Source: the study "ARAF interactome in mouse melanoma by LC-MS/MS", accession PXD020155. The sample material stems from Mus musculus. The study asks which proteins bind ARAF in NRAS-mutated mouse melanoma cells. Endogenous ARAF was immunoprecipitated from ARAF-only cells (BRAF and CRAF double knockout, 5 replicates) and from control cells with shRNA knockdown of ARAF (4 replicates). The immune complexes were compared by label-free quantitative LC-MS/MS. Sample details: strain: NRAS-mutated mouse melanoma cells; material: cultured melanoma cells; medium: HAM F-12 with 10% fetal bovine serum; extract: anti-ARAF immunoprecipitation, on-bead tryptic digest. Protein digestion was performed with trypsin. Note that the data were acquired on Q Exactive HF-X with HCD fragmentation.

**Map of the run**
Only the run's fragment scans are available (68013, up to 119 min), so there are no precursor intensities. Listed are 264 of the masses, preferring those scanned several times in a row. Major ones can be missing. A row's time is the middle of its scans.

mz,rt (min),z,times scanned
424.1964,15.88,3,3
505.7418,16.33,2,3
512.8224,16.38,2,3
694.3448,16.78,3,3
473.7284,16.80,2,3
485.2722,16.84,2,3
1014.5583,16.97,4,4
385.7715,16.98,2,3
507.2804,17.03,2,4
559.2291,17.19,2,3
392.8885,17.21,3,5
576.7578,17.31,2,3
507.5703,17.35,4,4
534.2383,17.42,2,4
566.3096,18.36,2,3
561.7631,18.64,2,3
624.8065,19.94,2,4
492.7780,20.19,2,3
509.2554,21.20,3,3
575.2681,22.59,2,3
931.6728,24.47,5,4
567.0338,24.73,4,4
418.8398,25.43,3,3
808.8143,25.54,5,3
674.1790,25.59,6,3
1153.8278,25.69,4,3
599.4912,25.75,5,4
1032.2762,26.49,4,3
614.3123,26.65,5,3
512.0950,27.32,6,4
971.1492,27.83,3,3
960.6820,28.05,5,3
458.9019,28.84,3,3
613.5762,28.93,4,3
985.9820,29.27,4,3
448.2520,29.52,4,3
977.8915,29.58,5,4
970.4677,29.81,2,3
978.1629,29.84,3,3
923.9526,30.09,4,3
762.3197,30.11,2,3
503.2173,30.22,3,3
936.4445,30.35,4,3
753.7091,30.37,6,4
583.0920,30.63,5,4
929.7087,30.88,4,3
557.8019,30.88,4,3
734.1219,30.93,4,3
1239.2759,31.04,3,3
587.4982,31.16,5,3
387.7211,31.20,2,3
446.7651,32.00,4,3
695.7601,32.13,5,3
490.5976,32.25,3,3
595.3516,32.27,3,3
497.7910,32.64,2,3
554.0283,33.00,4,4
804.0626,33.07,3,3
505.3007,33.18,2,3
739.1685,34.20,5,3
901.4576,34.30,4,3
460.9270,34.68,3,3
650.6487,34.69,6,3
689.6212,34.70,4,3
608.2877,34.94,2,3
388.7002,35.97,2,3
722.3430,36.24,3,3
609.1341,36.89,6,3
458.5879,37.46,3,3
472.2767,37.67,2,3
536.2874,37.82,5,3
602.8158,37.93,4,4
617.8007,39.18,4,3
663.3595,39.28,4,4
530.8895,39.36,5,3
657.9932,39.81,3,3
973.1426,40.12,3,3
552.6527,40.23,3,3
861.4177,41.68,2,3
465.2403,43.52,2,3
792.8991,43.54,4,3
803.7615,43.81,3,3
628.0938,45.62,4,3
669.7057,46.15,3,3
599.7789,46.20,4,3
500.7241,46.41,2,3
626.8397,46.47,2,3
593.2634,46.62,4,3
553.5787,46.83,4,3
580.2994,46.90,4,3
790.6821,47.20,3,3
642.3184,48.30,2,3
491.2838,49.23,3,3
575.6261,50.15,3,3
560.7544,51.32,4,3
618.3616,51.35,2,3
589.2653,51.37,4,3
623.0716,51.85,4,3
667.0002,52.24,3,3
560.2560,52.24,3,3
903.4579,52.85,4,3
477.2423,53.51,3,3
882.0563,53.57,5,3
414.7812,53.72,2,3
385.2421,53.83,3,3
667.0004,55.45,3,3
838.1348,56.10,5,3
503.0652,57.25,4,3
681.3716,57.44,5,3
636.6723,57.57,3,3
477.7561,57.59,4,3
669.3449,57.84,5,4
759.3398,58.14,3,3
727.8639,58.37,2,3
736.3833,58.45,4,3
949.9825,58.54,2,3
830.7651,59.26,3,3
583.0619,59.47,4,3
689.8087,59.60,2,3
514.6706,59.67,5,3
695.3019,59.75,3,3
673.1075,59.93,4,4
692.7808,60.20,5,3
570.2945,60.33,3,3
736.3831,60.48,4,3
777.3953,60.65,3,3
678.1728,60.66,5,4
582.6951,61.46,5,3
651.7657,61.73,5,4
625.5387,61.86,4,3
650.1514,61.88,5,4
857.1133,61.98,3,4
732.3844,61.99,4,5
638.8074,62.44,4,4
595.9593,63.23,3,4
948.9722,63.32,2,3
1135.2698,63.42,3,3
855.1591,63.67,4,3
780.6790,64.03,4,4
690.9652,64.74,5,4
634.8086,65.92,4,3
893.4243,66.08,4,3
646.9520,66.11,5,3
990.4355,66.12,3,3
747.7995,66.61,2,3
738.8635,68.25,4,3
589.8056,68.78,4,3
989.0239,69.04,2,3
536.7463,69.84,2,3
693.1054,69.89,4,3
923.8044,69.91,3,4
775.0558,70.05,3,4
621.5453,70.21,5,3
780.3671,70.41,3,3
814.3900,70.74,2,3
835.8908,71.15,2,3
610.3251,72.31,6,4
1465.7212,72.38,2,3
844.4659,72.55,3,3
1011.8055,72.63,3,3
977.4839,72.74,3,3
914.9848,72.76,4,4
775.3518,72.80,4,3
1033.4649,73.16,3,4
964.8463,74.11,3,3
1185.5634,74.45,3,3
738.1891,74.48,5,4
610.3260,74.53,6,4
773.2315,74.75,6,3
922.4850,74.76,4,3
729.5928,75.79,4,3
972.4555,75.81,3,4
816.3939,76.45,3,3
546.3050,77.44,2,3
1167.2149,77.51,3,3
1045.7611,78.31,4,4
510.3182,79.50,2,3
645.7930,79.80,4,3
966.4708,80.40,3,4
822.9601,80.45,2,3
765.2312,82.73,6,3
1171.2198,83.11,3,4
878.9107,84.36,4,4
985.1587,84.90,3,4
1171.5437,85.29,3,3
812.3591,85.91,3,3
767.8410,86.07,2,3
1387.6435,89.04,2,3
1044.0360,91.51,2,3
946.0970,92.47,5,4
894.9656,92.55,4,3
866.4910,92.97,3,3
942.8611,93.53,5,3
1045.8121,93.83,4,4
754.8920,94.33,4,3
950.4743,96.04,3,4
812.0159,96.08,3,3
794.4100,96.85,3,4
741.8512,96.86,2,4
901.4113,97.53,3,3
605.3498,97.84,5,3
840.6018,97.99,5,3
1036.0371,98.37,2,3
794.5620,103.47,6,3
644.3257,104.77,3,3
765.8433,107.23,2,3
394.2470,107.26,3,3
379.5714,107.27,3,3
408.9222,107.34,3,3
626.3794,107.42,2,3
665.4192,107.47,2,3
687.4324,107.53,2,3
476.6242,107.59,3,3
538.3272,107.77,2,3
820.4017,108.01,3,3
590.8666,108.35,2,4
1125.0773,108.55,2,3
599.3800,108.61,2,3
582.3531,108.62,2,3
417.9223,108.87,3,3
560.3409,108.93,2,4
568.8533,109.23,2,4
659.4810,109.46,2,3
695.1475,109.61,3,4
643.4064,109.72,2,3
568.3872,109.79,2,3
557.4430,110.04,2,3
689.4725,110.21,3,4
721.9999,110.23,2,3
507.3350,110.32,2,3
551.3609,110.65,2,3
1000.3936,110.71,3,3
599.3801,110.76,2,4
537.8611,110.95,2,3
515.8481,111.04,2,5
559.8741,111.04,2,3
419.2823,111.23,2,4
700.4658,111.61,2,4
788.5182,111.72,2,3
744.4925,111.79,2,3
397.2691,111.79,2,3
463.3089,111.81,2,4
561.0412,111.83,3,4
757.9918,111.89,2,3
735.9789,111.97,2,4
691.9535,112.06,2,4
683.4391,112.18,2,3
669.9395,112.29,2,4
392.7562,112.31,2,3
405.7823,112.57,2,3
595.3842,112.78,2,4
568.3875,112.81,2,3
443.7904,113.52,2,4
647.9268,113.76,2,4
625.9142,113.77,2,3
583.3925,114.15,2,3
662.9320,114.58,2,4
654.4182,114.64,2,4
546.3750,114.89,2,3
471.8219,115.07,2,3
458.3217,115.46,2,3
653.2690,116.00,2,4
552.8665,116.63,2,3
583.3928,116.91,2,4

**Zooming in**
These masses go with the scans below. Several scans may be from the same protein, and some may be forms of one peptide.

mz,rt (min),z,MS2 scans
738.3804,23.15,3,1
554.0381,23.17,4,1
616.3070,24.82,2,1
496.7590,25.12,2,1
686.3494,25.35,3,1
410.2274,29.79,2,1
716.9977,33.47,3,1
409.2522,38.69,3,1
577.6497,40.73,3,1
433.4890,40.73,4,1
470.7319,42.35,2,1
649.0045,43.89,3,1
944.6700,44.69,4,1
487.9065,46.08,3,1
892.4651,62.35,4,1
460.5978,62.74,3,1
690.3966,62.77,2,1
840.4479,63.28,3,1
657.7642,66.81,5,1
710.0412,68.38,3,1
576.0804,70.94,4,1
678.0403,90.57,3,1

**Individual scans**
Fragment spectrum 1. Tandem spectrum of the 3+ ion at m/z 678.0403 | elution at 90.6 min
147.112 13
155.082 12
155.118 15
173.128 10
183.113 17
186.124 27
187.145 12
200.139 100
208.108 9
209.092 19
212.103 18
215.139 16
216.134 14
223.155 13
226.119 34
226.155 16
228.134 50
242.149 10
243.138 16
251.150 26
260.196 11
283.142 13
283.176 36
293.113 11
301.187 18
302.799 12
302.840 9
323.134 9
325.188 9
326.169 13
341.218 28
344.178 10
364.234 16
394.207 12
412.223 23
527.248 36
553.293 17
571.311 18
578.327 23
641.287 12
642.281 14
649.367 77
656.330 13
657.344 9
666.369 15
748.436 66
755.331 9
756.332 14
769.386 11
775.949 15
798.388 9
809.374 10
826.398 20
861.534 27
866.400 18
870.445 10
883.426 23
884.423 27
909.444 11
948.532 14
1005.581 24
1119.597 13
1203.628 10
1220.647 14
Fragment annotation: 147.11 is y1+, 187.15 is int TI-CO, 200.14 is a2+, 215.14 is int TI, 228.13 is b2+, 242.15 is int IQ, 260.20 is y2+, 325.19 is y6++, 341.22 is b3+, 553.29 is b5-H2O+, 571.31 is b5+, 578.33 is y5+, 649.37 is y6+, 666.37 is b6-H2O+, 748.44 is y7+, 861.53 is y8+, 1005.58 is y10+, 1119.60 is y11+, 1203.63 is y12-NH3+, 1220.65 is y12+
Rank 1: NLIETIQTNGSLVANGFLK
Assignment confidence: 0.99
Lower-ranked matches: n/a

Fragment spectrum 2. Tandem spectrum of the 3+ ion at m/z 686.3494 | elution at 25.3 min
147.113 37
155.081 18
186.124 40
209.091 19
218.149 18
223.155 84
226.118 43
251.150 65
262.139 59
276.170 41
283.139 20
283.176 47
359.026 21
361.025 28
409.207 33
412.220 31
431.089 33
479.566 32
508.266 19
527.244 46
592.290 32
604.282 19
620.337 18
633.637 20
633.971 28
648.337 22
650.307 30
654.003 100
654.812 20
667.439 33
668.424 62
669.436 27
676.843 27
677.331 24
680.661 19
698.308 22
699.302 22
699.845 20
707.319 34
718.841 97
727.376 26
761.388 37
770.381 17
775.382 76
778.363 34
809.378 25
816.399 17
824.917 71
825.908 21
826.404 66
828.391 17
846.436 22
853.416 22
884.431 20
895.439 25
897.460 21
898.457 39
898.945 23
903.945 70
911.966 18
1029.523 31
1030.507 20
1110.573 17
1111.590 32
Fragment annotation: 223.16 is a2+, 251.15 is b2+, 262.14 is y2+, 409.21 is y3+, 604.28 is b5+, 654.81 is b11++, 718.84 is b12++, 727.38 is y12++, 775.38 is b13++, 816.40 is b14-NH3++, 824.92 is b14++, 853.42 is y14++, 895.44 is y15-NH3++, 898.46 is b15++, 903.95 is y15++
Rank 1: HITHDERPHGQQIVFKD
Assignment confidence: 0.99
Lower-ranked matches: n/a

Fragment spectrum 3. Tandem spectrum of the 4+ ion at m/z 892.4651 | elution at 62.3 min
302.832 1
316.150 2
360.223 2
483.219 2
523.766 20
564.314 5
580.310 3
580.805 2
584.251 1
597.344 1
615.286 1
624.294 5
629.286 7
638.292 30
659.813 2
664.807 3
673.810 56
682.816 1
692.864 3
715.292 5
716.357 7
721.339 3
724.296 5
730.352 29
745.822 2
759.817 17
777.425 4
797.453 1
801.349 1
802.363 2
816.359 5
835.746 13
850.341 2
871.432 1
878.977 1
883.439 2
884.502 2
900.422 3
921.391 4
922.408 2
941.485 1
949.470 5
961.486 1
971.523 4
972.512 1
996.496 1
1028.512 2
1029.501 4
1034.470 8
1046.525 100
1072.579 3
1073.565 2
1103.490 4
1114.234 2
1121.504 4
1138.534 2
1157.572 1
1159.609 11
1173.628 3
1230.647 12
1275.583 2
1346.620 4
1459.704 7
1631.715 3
Fragment annotation: 580.31 is b15+++, 597.34 is y5+, 692.86 is b12++, 797.45 is y7+, 884.50 is y8+, 971.52 is y9+, 996.50 is b9+, 1072.58 is y10+, 1173.63 is y11+
Rank 1: VKPEEENAVLKFPEQAGTLQNATTSSSLTAHLR
Assignment confidence: 0.90
Lower-ranked matches: n/a

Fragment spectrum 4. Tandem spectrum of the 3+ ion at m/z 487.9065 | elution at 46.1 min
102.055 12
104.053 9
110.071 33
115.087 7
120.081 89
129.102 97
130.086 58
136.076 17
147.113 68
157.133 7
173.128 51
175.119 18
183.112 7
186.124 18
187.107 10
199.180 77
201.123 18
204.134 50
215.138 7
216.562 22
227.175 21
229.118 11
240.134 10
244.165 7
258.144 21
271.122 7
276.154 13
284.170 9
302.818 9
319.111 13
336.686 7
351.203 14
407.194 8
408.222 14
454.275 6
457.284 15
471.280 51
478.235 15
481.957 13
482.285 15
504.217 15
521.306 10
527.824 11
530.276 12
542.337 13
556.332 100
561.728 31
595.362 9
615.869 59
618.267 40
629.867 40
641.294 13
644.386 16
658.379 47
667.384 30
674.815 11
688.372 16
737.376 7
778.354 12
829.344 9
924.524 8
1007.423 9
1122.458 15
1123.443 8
Fragment annotation: 102.06 is imm E, 104.05 is imm M, 110.07 is imm H, 129.10 is y1-H2O+, 130.09 is y1-NH3+, 136.08 is imm Y, 147.11 is y1+, 199.18 is a2+, 227.18 is b2+, 258.14 is y2-H2O+, 276.15 is y2+, 407.19 is y3+, 478.24 is y4+, 504.22 is y8++, 561.73 is y9++, 618.27 is y10++, 641.29 is y5+, 674.82 is y11++, 778.35 is y6+, 1007.42 is y8+, 1122.46 is y9+
Rank 1: ILLDNDHYAMEK
Assignment confidence: 0.99
Lower-ranked matches: n/a

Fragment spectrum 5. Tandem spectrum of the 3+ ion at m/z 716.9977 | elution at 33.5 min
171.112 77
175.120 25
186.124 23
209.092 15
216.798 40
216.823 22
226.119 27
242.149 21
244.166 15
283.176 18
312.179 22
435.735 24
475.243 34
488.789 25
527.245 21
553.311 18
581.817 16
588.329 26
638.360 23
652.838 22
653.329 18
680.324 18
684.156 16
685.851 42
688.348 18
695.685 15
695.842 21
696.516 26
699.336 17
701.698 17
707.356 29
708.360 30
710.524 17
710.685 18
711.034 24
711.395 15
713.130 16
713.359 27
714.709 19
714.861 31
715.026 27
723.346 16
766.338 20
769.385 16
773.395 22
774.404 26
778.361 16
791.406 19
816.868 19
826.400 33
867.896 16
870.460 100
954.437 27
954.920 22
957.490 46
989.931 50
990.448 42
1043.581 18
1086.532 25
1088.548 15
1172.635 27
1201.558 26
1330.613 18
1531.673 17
Fragment annotation: 171.11 is b2+, 175.12 is y1+, 242.15 is b3+, 312.18 is y2+, 435.74 is y7++, 475.24 is y3+, 588.33 is y4+, 766.34 is y13++, 773.40 is y6+, 816.87 is y14++, 870.46 is y7+, 954.44 is y17++, 957.49 is y8+, 989.93 is y18++, 1086.53 is y9+, 1201.56 is y10+, 1330.61 is y11+, 1531.67 is y13+
Rank 1: AVASSTTSNEDESPGQIYHR
Assignment confidence: 0.99
Lower-ranked matches: n/a

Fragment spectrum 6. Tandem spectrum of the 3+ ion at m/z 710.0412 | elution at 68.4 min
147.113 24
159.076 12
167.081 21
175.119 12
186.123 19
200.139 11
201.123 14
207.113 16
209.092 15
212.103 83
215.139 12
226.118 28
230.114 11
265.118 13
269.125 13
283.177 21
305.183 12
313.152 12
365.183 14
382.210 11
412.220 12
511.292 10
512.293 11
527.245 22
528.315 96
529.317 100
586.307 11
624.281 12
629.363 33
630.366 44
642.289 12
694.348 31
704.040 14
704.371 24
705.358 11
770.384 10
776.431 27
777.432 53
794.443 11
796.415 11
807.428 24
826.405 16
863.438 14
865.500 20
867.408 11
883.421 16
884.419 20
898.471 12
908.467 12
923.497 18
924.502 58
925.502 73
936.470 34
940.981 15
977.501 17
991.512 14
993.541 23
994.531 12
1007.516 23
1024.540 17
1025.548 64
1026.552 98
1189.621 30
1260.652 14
Fragment annotation: 147.11 is y1+, 305.18 is y3+, 629.36 is y6-H2O+, 630.37 is y6-NH3+, 694.35 is b5+, 704.04 is parent-H2O+++, 704.37 is parent-NH3+++, 776.43 is y7-H2O+, 777.43 is y7-NH3+, 794.44 is y7+, 807.43 is b6+, 865.50 is y8+, 936.47 is b7+, 940.98 is b16++, 977.50 is y17-H2O++, 991.51 is b17++, 993.54 is y9+, 1007.52 is b8+
Rank 1: RWFGFLEAQQAFRSVGTK
Assignment confidence: 0.99
Lower-ranked matches: n/a
Probably co-isolated: GTAYTFFTPGNLK, 2+, precursor 708.86. Ions: 159.08 is b2+, 230.11 is b3+, 528.32 is y5+, 923.50 is y8+, 1024.54 is y9+

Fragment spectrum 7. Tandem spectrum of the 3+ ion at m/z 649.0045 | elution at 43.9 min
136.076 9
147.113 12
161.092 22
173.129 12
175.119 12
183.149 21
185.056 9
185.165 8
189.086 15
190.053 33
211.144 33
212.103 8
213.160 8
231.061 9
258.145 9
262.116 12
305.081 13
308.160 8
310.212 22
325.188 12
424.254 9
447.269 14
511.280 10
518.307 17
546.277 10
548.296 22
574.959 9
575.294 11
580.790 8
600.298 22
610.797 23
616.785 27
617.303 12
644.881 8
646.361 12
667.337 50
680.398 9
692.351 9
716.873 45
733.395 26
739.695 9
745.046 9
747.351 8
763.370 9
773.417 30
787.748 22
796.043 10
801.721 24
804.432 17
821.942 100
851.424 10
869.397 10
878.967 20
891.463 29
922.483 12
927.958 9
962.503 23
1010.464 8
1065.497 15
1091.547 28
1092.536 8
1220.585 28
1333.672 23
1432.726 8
Fragment annotation: 147.11 is y1+, 161.09 is a2+, 183.15 is int PL-CO, 185.17 is int LV-CO, 189.09 is b2+, 211.14 is int PL, 212.10 is int NP, 213.16 is int LV, 310.21 is int PLV, 325.19 is int NPL, 424.25 is int NPLV, 447.27 is y4+, 518.31 is y5+, 546.28 is y11++, 548.30 is y16+++, 610.80 is y12++, 646.36 is y6+, 667.34 is y13++, 716.87 is y14++, 733.40 is y7+, 773.42 is y15++, 804.43 is y8+, 821.94 is y16++, 878.97 is y17++, 891.46 is y9+, 922.48 is y18++, 962.50 is y10+, 1091.55 is y11+, 1220.59 is y12+, 1333.67 is y13+, 1432.73 is y14+
Rank 1: TSNPLVLEEASASQAGSRK
Assignment confidence: 0.99
Lower-ranked matches: n/a

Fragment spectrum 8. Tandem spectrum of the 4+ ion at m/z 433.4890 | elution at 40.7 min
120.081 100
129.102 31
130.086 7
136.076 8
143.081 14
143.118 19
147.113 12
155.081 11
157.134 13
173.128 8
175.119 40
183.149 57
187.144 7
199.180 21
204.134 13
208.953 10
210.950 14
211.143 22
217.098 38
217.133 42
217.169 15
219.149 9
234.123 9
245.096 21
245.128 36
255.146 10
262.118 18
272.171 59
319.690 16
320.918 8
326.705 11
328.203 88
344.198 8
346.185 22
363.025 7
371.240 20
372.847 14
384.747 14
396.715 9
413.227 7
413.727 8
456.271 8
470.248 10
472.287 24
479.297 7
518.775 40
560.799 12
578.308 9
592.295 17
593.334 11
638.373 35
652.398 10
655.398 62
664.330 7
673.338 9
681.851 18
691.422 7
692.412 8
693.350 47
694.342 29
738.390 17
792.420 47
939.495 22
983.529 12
Fragment annotation: 120.08 is imm F, 129.10 is y1-H2O+, 130.09 is y1-NH3+, 136.08 is imm Y, 143.08 is b2+, 147.11 is y1+, 204.13 is y2+, 479.30 is y4+, 560.80 is y9++, 673.34 is y11-NH3++, 681.85 is y11++, 692.41 is y6+, 738.39 is y12++, 983.53 is y8+
Rank 1: AALLNQHYQVNFKGK
Assignment confidence: 0.99
Lower-ranked matches: n/a

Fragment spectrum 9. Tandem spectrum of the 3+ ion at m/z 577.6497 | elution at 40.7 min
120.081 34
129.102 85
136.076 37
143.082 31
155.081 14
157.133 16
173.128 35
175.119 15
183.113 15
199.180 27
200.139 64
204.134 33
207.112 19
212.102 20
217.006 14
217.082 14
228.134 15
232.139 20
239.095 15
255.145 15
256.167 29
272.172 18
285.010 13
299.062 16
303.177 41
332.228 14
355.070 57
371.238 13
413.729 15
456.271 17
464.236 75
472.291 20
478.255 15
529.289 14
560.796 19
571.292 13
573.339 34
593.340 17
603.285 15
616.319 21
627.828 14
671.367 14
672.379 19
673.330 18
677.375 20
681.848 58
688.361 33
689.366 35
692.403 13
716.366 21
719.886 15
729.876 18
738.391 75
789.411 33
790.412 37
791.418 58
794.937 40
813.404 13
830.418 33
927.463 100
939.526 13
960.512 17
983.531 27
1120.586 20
The same neutral mass as scan 8, in a different charge state and at about the same time. Shared peaks include that scan's b2+, y2+, y6+, y8+, y9++, y11++ and y12++.
Fragment annotation: 120.08 is imm F, 129.10 is y1-H2O+, 136.08 is imm Y, 143.08 is b2+, 204.13 is y2+, 256.17 is b3+, 332.23 is y3+, 560.80 is y9++, 593.34 is y5+, 616.32 is y10-NH3++, 673.33 is y11-NH3++, 681.85 is y11++, 692.40 is y6+, 729.88 is y12-NH3++, 738.39 is y12++, 794.94 is y13++, 983.53 is y8+, 1120.59 is y9+
Rank 1: AALLNQHYQVNFKGK
Assignment confidence: 0.99
Lower-ranked matches: n/a
Probably co-isolated: KGEKDIPGLTDTTVPR, 3+, precursor 576.32. Ions: 175.12 is y1+, 272.17 is y2+, 371.24 is y3+, 573.34 is y5+, 671.37 is b6+, 688.36 is y6+, 789.41 is y7+

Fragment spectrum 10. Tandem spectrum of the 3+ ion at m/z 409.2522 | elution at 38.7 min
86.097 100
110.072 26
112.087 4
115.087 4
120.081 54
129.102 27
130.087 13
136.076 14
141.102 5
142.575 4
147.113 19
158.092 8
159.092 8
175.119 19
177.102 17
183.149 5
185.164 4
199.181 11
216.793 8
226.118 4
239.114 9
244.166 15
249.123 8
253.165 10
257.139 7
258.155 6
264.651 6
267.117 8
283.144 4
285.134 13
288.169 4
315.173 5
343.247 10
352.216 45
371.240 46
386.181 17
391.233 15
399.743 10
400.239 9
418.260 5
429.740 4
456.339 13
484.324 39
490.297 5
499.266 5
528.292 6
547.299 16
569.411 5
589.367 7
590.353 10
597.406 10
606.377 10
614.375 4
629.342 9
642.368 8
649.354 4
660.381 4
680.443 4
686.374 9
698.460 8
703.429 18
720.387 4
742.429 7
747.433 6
Fragment annotation: 86.10 is imm L/I, 110.07 is imm H, 112.09 is imm R-NH3, 120.08 is imm F, 129.10 is y1-H2O+, 130.09 is y1-NH3+, 147.11 is y1+, 239.11 is int TH, 244.17 is y2+, 257.14 is int HF-CO, 258.16 is b2+, 264.65 is y4++, 285.13 is int HF, 315.17 is y5++, 343.25 is a3+, 371.24 is b3+, 386.18 is int THF, 391.23 is y3+, 418.26 is b7++, 484.32 is b4+, 499.27 is int LTHF, 528.29 is y4+, 569.41 is a5+, 597.41 is b5+, 629.34 is y5+, 680.44 is b6-H2O+, 698.46 is b6+, 742.43 is y6+
Rank 1: RTLILTHFPK
Assignment confidence: 0.99
Lower-ranked matches: n/a

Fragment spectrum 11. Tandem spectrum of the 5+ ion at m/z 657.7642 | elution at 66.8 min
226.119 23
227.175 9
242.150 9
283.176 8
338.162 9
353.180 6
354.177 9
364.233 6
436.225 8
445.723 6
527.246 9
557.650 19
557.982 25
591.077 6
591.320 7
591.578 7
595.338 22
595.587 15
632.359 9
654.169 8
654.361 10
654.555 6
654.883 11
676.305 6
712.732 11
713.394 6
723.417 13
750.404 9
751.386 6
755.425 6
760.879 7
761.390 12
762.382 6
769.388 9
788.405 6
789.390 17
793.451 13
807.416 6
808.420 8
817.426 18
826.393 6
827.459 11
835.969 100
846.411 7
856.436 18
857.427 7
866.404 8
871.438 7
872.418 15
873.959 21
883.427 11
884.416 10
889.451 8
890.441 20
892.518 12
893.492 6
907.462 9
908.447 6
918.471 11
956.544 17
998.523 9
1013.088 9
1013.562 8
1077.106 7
Fragment annotation: 226.12 is int PQ, 227.18 is int II, 242.15 is b2+, 338.16 is b6-H2O++, 353.18 is b3-H2O+, 354.18 is int PQQ, 445.72 is b8-NH3++, 557.65 is y14+++, 557.98 is y14+++ iso1, 595.34 is y4+, 654.17 is parent-H2O^5, 654.36 is parent-NH3^5, 654.88 is y11++, 676.31 is b6-NH3+, 723.42 is y12++, 751.39 is b13++, 788.41 is b7-H2O+, 789.39 is b7-NH3+, 793.45 is y20+++, 827.46 is y14-NH3++, 835.97 is y14++, 889.45 is b8-H2O+, 890.44 is b8-NH3+, 892.52 is y15++, 907.46 is b8+, 956.54 is y16++, 1013.09 is y17++, 1077.11 is y18++
Rank 1: QLEQHGLTPQQIQIPQHTTLAIITRYTR
Assignment confidence: 0.90
Lower-ranked matches: n/a

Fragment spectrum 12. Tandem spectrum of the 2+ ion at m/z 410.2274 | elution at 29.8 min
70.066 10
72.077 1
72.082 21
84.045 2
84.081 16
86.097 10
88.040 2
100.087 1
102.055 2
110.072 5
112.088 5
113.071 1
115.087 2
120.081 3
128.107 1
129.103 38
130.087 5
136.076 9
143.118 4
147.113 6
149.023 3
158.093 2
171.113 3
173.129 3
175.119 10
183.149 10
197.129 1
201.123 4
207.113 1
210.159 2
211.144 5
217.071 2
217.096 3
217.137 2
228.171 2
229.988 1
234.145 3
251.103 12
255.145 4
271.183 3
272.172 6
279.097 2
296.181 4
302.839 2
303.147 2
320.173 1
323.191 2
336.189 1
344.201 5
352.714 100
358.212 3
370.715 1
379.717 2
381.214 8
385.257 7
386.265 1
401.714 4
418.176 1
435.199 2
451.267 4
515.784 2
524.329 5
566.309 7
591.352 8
Fragment annotation: nothing assigned
Rank 1: unassigned

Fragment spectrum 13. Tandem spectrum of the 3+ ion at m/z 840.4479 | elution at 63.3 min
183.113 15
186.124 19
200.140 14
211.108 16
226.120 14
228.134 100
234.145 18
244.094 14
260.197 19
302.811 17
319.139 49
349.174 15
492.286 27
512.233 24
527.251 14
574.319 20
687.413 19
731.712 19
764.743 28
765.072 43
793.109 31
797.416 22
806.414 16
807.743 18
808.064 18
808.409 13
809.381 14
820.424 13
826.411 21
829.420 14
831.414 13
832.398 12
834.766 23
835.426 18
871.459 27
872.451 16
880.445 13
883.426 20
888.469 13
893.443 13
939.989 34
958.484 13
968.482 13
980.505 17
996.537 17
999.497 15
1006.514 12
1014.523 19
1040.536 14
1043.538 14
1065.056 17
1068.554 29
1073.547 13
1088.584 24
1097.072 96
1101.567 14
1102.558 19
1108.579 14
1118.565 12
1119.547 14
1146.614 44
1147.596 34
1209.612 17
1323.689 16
Fragment annotation: 200.14 is a2+, 211.11 is b2-NH3+, 228.13 is b2+, 260.20 is y2+, 492.29 is y4+, 731.71 is y20+++, 764.74 is y21+++, 765.07 is y21+++ iso1, 834.77 is parent-NH3+++, 871.46 is y15++, 893.44 is y8+, 939.99 is y16++, 996.54 is y17++, 1006.51 is y9+, 1014.52 is b19++, 1065.06 is b20++, 1068.55 is y19++, 1097.07 is y20++, 1146.61 is y21++
Rank 1: LNVGGSLHYTTLRTLTGQDTMLK
Assignment confidence: 0.99
Lower-ranked matches: n/a

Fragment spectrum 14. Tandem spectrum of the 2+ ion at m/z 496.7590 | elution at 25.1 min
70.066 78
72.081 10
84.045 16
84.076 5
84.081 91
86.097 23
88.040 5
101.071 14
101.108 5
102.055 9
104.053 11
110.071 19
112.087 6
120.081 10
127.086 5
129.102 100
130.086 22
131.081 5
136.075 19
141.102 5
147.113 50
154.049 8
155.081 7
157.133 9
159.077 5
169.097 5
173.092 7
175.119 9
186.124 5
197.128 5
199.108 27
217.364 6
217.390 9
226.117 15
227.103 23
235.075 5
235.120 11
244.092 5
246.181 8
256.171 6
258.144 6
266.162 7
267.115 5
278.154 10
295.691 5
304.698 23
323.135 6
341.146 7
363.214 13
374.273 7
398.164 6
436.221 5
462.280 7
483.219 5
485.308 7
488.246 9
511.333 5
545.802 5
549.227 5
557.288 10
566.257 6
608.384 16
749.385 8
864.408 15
Fragment annotation: 84.05 is imm E-H2O, 84.08 is imm K-NH3, 86.10 is imm L/I, 88.04 is imm D, 101.11 is a1+, 102.06 is imm E, 104.05 is imm M, 129.10 is y1-H2O+, 130.09 is y1-NH3+, 147.11 is y1+, 226.12 is b2-H2O+, 227.10 is b2-NH3+, 278.15 is y2+, 436.22 is y4+, 488.25 is parent-NH3++, 557.29 is b5+, 749.39 is y7+, 864.41 is y8+
Rank 1: KDALESAMK
Assignment confidence: 0.99
Lower-ranked matches: n/a

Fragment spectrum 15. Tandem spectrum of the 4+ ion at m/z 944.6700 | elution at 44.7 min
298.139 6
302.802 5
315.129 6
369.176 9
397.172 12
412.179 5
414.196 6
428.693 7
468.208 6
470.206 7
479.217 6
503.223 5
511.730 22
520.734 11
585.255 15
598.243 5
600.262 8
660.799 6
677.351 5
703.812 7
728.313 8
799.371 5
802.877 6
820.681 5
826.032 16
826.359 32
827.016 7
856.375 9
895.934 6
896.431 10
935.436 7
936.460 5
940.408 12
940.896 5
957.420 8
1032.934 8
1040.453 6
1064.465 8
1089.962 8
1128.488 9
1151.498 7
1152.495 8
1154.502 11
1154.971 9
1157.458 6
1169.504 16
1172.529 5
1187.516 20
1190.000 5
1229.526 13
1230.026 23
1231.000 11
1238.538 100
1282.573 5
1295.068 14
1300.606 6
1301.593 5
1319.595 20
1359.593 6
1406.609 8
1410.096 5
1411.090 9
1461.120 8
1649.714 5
Fragment annotation: 298.14 is int PAE, 315.13 is b3+, 397.17 is b4-NH3+, 412.18 is int PAEN, 414.20 is b4+, 468.21 is b5-NH3+, 598.24 is int PAENGE, 600.26 is b6+, 677.35 is y6+, 703.81 is y13++, 728.31 is b7+, 826.03 is y23+++, 856.38 is b8+, 935.44 is y8+, 940.41 is y26+++, 957.42 is b9+, 1032.93 is y19++, 1040.45 is b10-H2O+, 1064.47 is y9+, 1089.96 is y20++, 1151.50 is y10+, 1152.50 is y10+ iso1, 1154.50 is y21++, 1169.50 is b11-H2O+, 1187.52 is b11+, 1190.00 is y22++, 1229.53 is y23-H2O++, 1230.03 is y23-NH3++, 1238.54 is y23++, 1282.57 is b12-H2O+, 1295.07 is y24++, 1300.61 is b12+, 1301.59 is y12-H2O+, 1319.60 is y12+, 1359.59 is y25++, 1406.61 is y13+, 1410.10 is y26++
Rank 1: QADVADQQTTELPAENGETENQSPASEEEKEAKSD
Assignment confidence: 0.99
Lower-ranked matches: n/a

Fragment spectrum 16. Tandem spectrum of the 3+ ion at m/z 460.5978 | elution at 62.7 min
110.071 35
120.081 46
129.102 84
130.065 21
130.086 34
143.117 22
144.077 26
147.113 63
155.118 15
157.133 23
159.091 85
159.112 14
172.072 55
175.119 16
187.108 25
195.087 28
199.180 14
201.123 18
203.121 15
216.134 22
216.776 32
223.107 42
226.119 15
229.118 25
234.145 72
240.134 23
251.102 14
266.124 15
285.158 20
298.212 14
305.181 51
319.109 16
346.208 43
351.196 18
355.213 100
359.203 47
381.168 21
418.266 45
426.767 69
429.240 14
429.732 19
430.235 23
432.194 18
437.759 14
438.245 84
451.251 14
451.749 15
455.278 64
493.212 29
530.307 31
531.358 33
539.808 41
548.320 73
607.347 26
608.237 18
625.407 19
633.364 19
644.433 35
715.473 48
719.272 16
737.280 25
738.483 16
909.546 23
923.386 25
Fragment annotation: 110.07 is imm H, 129.10 is y1-H2O+, 130.09 is y1-NH3+, 144.08 is a2+, 147.11 is y1+, 159.09 is imm W, 172.07 is b2+, 195.09 is int GH, 201.12 is y4-NH3++, 216.13 is y2-H2O+, 234.15 is y2+, 266.12 is int GHA, 285.16 is b3+, 298.21 is int ALL, 305.18 is y3+, 381.17 is int WGH, 418.27 is y4+, 426.77 is y8++, 455.28 is y9++, 531.36 is y5+, 539.81 is y10-NH3++, 548.32 is y10++, 633.36 is y12++, 644.43 is y6+, 715.47 is y7+, 909.55 is y9+
Rank 1: NGLWGHALLLASK
Assignment confidence: 0.99
Lower-ranked matches: n/a

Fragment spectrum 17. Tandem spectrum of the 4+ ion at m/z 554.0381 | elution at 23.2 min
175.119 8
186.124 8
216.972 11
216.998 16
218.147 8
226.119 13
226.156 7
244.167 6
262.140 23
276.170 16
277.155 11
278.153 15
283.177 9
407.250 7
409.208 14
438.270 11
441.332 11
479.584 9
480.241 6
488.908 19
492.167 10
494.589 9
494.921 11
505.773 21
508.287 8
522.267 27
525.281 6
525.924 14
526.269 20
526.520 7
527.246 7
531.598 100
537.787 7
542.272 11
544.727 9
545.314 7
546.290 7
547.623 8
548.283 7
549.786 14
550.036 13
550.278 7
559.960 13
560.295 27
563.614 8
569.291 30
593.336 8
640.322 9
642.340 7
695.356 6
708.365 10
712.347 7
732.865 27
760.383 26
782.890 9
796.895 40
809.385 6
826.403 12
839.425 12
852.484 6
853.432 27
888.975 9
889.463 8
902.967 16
Relative to scan 2, this peptide measures about 156.10 Da heavier. Shared peaks include scan 2's y2+ and y3+. Moved by the same mass, divided by the ion's charge: that scan's b2+ to 407.25 (b3+ here), b5+ to 760.38 (b6+ here), b11++ to 732.87 (b12++ here), b12++ to 796.90 (b13++ here), b13++ to 853.43 (b14++ here).
Fragment annotation: 262.14 is y2+, 407.25 is b3+, 409.21 is y3+, 488.91 is b12+++, 531.60 is b13+++, 549.79 is parent-NH3++++, 550.04 is parent-NH3++++ iso1, 569.29 is b14+++, 640.32 is b10++, 732.87 is b12++, 760.38 is b6+, 796.90 is b13++, 853.43 is b14++, 902.97 is b15++
Rank 1: RHITHDERPHGQQIVFKD
Assignment confidence: 0.90
Lower-ranked matches: n/a

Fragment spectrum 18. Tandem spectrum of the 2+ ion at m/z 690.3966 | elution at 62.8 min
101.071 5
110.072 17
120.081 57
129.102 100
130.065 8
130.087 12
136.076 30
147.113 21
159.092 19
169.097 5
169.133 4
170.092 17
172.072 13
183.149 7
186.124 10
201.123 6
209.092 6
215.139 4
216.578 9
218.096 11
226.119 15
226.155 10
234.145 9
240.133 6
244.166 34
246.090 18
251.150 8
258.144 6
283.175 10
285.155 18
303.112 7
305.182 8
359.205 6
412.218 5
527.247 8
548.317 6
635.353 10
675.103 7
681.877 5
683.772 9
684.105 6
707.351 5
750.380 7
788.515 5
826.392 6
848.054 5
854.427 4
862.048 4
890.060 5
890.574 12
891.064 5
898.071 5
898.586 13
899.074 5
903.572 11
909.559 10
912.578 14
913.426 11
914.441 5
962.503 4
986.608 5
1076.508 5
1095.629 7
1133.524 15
Same neutral mass as scan 16, at another charge and at about the same time. Recurring here: that scan's b2+, b3+, y1+, y2+, y3+, y9+ and y10++.
Fragment annotation: 110.07 is imm H, 129.10 is y1-H2O+, 130.09 is y1-NH3+, 147.11 is y1+, 159.09 is imm W, 172.07 is b2+, 234.15 is y2+, 285.16 is b3+, 305.18 is y3+, 548.32 is y10++, 681.88 is parent-NH3++, 909.56 is y9+, 1095.63 is y10+
Rank 1: NGLWGHALLLASK
Assignment confidence: 0.99
Lower-ranked matches: n/a

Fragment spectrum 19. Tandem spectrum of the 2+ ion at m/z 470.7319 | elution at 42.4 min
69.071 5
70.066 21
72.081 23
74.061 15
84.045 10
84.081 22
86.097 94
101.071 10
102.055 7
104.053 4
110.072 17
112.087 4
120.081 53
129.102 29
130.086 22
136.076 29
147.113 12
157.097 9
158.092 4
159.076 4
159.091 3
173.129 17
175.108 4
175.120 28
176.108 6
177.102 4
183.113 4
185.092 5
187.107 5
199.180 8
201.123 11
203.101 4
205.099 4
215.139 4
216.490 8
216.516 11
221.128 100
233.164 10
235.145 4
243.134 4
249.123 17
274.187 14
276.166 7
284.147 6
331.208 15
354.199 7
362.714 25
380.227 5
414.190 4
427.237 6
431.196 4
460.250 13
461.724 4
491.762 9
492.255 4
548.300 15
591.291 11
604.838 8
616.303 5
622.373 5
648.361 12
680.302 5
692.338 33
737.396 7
Fragment annotation: 72.08 is imm V, 74.06 is a1+, 84.05 is imm E-H2O, 102.06 is imm E, 104.05 is imm M, 112.09 is imm R-NH3, 120.08 is imm F, 158.09 is y1-NH3+, 175.12 is y1+, 221.13 is a2+, 249.12 is b2+, 274.19 is y2+, 331.21 is y3+, 460.25 is y4+, 461.72 is parent-H2O++, 591.29 is y5+, 692.34 is y6+
Rank 1: TFTMEGVR
Assignment confidence: 0.99
Lower-ranked matches: n/a

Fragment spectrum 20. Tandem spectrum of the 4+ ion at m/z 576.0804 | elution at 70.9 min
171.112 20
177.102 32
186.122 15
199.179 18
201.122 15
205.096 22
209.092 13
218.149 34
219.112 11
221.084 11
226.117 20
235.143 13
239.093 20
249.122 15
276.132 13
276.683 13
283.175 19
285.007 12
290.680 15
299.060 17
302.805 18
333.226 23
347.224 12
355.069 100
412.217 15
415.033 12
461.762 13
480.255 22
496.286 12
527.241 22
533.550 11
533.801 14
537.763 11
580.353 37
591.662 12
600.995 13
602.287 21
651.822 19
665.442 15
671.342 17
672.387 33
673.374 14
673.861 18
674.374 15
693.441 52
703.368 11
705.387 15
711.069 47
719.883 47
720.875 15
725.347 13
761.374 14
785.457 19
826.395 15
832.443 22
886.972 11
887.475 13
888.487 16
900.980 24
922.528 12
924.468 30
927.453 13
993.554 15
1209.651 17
Fragment annotation: 171.11 is b2+, 201.12 is y2-NH3+, 218.15 is y2+, 412.22 is int IPNS, 461.76 is y8++, 480.26 is y13+++, 533.55 is y20++++, 533.80 is y20++++ iso1, 580.35 is int PGLRGV, 672.39 is y6+, 711.07 is y20+++, 719.88 is y13++, 785.46 is y7+, 922.53 is y8+, 993.55 is y9+, 1209.65 is y11-H2O+
Rank 1: AVPGLRGVIPNSFAHIFGHIAK
Assignment confidence: 0.90
Lower-ranked matches: n/a

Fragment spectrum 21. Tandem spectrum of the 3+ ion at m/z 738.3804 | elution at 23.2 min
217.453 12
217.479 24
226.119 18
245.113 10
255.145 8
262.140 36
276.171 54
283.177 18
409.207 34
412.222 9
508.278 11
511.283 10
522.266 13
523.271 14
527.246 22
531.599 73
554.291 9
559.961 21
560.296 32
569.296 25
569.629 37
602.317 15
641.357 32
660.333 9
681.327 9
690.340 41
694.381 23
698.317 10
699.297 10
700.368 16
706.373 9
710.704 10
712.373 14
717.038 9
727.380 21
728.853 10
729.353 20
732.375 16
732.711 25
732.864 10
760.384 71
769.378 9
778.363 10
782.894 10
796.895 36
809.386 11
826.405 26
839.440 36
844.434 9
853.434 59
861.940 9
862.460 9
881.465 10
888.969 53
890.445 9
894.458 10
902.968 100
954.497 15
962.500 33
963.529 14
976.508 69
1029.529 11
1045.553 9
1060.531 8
Same neutral mass as scan 17, in a different charge state and at about the same time. Recurring here: that scan's b6+, b12++, b13++, b14++, b15++, y2+ and y3+.
Fragment annotation: 245.11 is y2-NH3+, 262.14 is y2+, 409.21 is y3+, 508.28 is y4+, 523.27 is b8++, 727.38 is y12++, 732.38 is parent-H2O+++, 732.71 is parent-NH3+++, 732.86 is b12++, 760.38 is b6+, 796.90 is b13++, 844.43 is b14-H2O++, 853.43 is b14++, 894.46 is b15-NH3++, 902.97 is b15++, 976.51 is b16++
Rank 1: RHITHDERPHGQQIVFKD
Assignment confidence: 0.90
Lower-ranked matches: n/a

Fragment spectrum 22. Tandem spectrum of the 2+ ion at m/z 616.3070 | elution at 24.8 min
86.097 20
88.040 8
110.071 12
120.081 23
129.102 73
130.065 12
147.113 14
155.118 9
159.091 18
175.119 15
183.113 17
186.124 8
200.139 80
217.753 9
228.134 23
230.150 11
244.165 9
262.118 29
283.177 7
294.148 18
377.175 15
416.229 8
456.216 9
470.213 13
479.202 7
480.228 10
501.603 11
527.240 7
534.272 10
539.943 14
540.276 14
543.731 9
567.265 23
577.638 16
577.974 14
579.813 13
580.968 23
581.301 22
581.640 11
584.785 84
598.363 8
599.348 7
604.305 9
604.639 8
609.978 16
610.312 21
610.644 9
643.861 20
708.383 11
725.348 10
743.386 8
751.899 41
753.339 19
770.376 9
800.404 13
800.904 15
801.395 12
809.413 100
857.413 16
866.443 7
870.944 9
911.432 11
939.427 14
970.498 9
Fragment annotation: 86.10 is imm L/I, 110.07 is imm H, 120.08 is imm F, 129.10 is y1-H2O+, 147.11 is y1+, 244.17 is y2+, 262.12 is b2+, 377.18 is y7-NH3++, 770.38 is y7+, 857.41 is y8+, 970.50 is y9+
Rank 1: FNLSSHSQSPK
Assignment confidence: 0.99
Lower-ranked matches: n/a
Probably co-isolated: RGESHWWM(+15.99)K, 2+, precursor 616.78. Ions: 294.15 is y2+, 480.23 is y3+, 567.27 is b5+, 753.34 is b6+, 939.43 is b7+

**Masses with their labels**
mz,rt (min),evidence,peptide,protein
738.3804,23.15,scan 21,RHITHDERPHGQQIVFKD,Kctd13
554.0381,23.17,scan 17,RHITHDERPHGQQIVFKD,Kctd13
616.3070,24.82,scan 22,FNLSSHSQSPK,Anapc1
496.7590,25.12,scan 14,KDALESAMK,Sec16a
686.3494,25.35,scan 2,HITHDERPHGQQIVFKD,Kctd13
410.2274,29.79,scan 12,unknown,-
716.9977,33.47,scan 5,AVASSTTSNEDESPGQIYHR,Gli3
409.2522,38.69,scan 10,RTLILTHFPK,Kat2a (or a close relative)
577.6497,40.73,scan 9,AALLNQHYQVNFKGK,Eprs1
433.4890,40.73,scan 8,AALLNQHYQVNFKGK,Eprs1
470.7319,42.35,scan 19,TFTMEGVR,Kif3a
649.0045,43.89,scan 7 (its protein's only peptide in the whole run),TSNPLVLEEASASQAGSRK,Abcf3 (rests on one peptide)
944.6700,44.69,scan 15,QADVADQQTTELPAENGETENQSPASEEEKEAKSD,Hmgn1
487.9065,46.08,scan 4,ILLDNDHYAMEK,Lonp2
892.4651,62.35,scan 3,VKPEEENAVLKFPEQAGTLQNATTSSSLTAHLR,Anapc1
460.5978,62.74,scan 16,NGLWGHALLLASK,Sec16a
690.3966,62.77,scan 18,NGLWGHALLLASK,Sec16a
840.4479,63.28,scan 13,LNVGGSLHYTTLRTLTGQDTMLK,Kctd13
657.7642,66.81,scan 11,QLEQHGLTPQQIQIPQHTTLAIITRYTR,Lonp2
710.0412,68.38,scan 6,RWFGFLEAQQAFRSVGTK,Eprs1
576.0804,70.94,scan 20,AVPGLRGVIPNSFAHIFGHIAK,Kif3a
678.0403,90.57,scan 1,NLIETIQTNGSLVANGFLK,Gart

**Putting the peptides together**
- Scans 2, 13, 17 and 21: 3 peptides of BTB/POZ domain-containing adapter for CUL3-mediated RhoA degradation protein 1 (Kctd13, Q8BGV7). These scans cover residues 45-67 and 312-329 of its 329 residues.
- Scans 3 and 22: 2 peptides of Anaphase-promoting complex subunit 1 (Anapc1, P53995). These scans cover residues 274-306 and 369-379 of its 1944 residues.
- Scans 4 and 11: 2 peptides of Lon protease homolog 2, peroxisomal (Lonp2, Q9DBN5). These scans cover residues 337-348 and 530-557 of its 852 residues.
- Scans 6, 8 and 9: 2 peptides of Bifunctional glutamate/proline--tRNA ligase (Eprs1, Q8CGC7). These scans cover residues 149-166 and 217-231 of its 1512 residues.
- Scans 14, 16 and 18: 2 peptides of Protein transport protein Sec16A (Sec16a, E9QAT4). These scans cover residues 1646-1667 of its 2357 residues.
- Scans 19 and 20: 2 peptides of Kinesin-like protein KIF3A (Kif3a, P28741). These scans cover residues 107-136 of its 701 residues.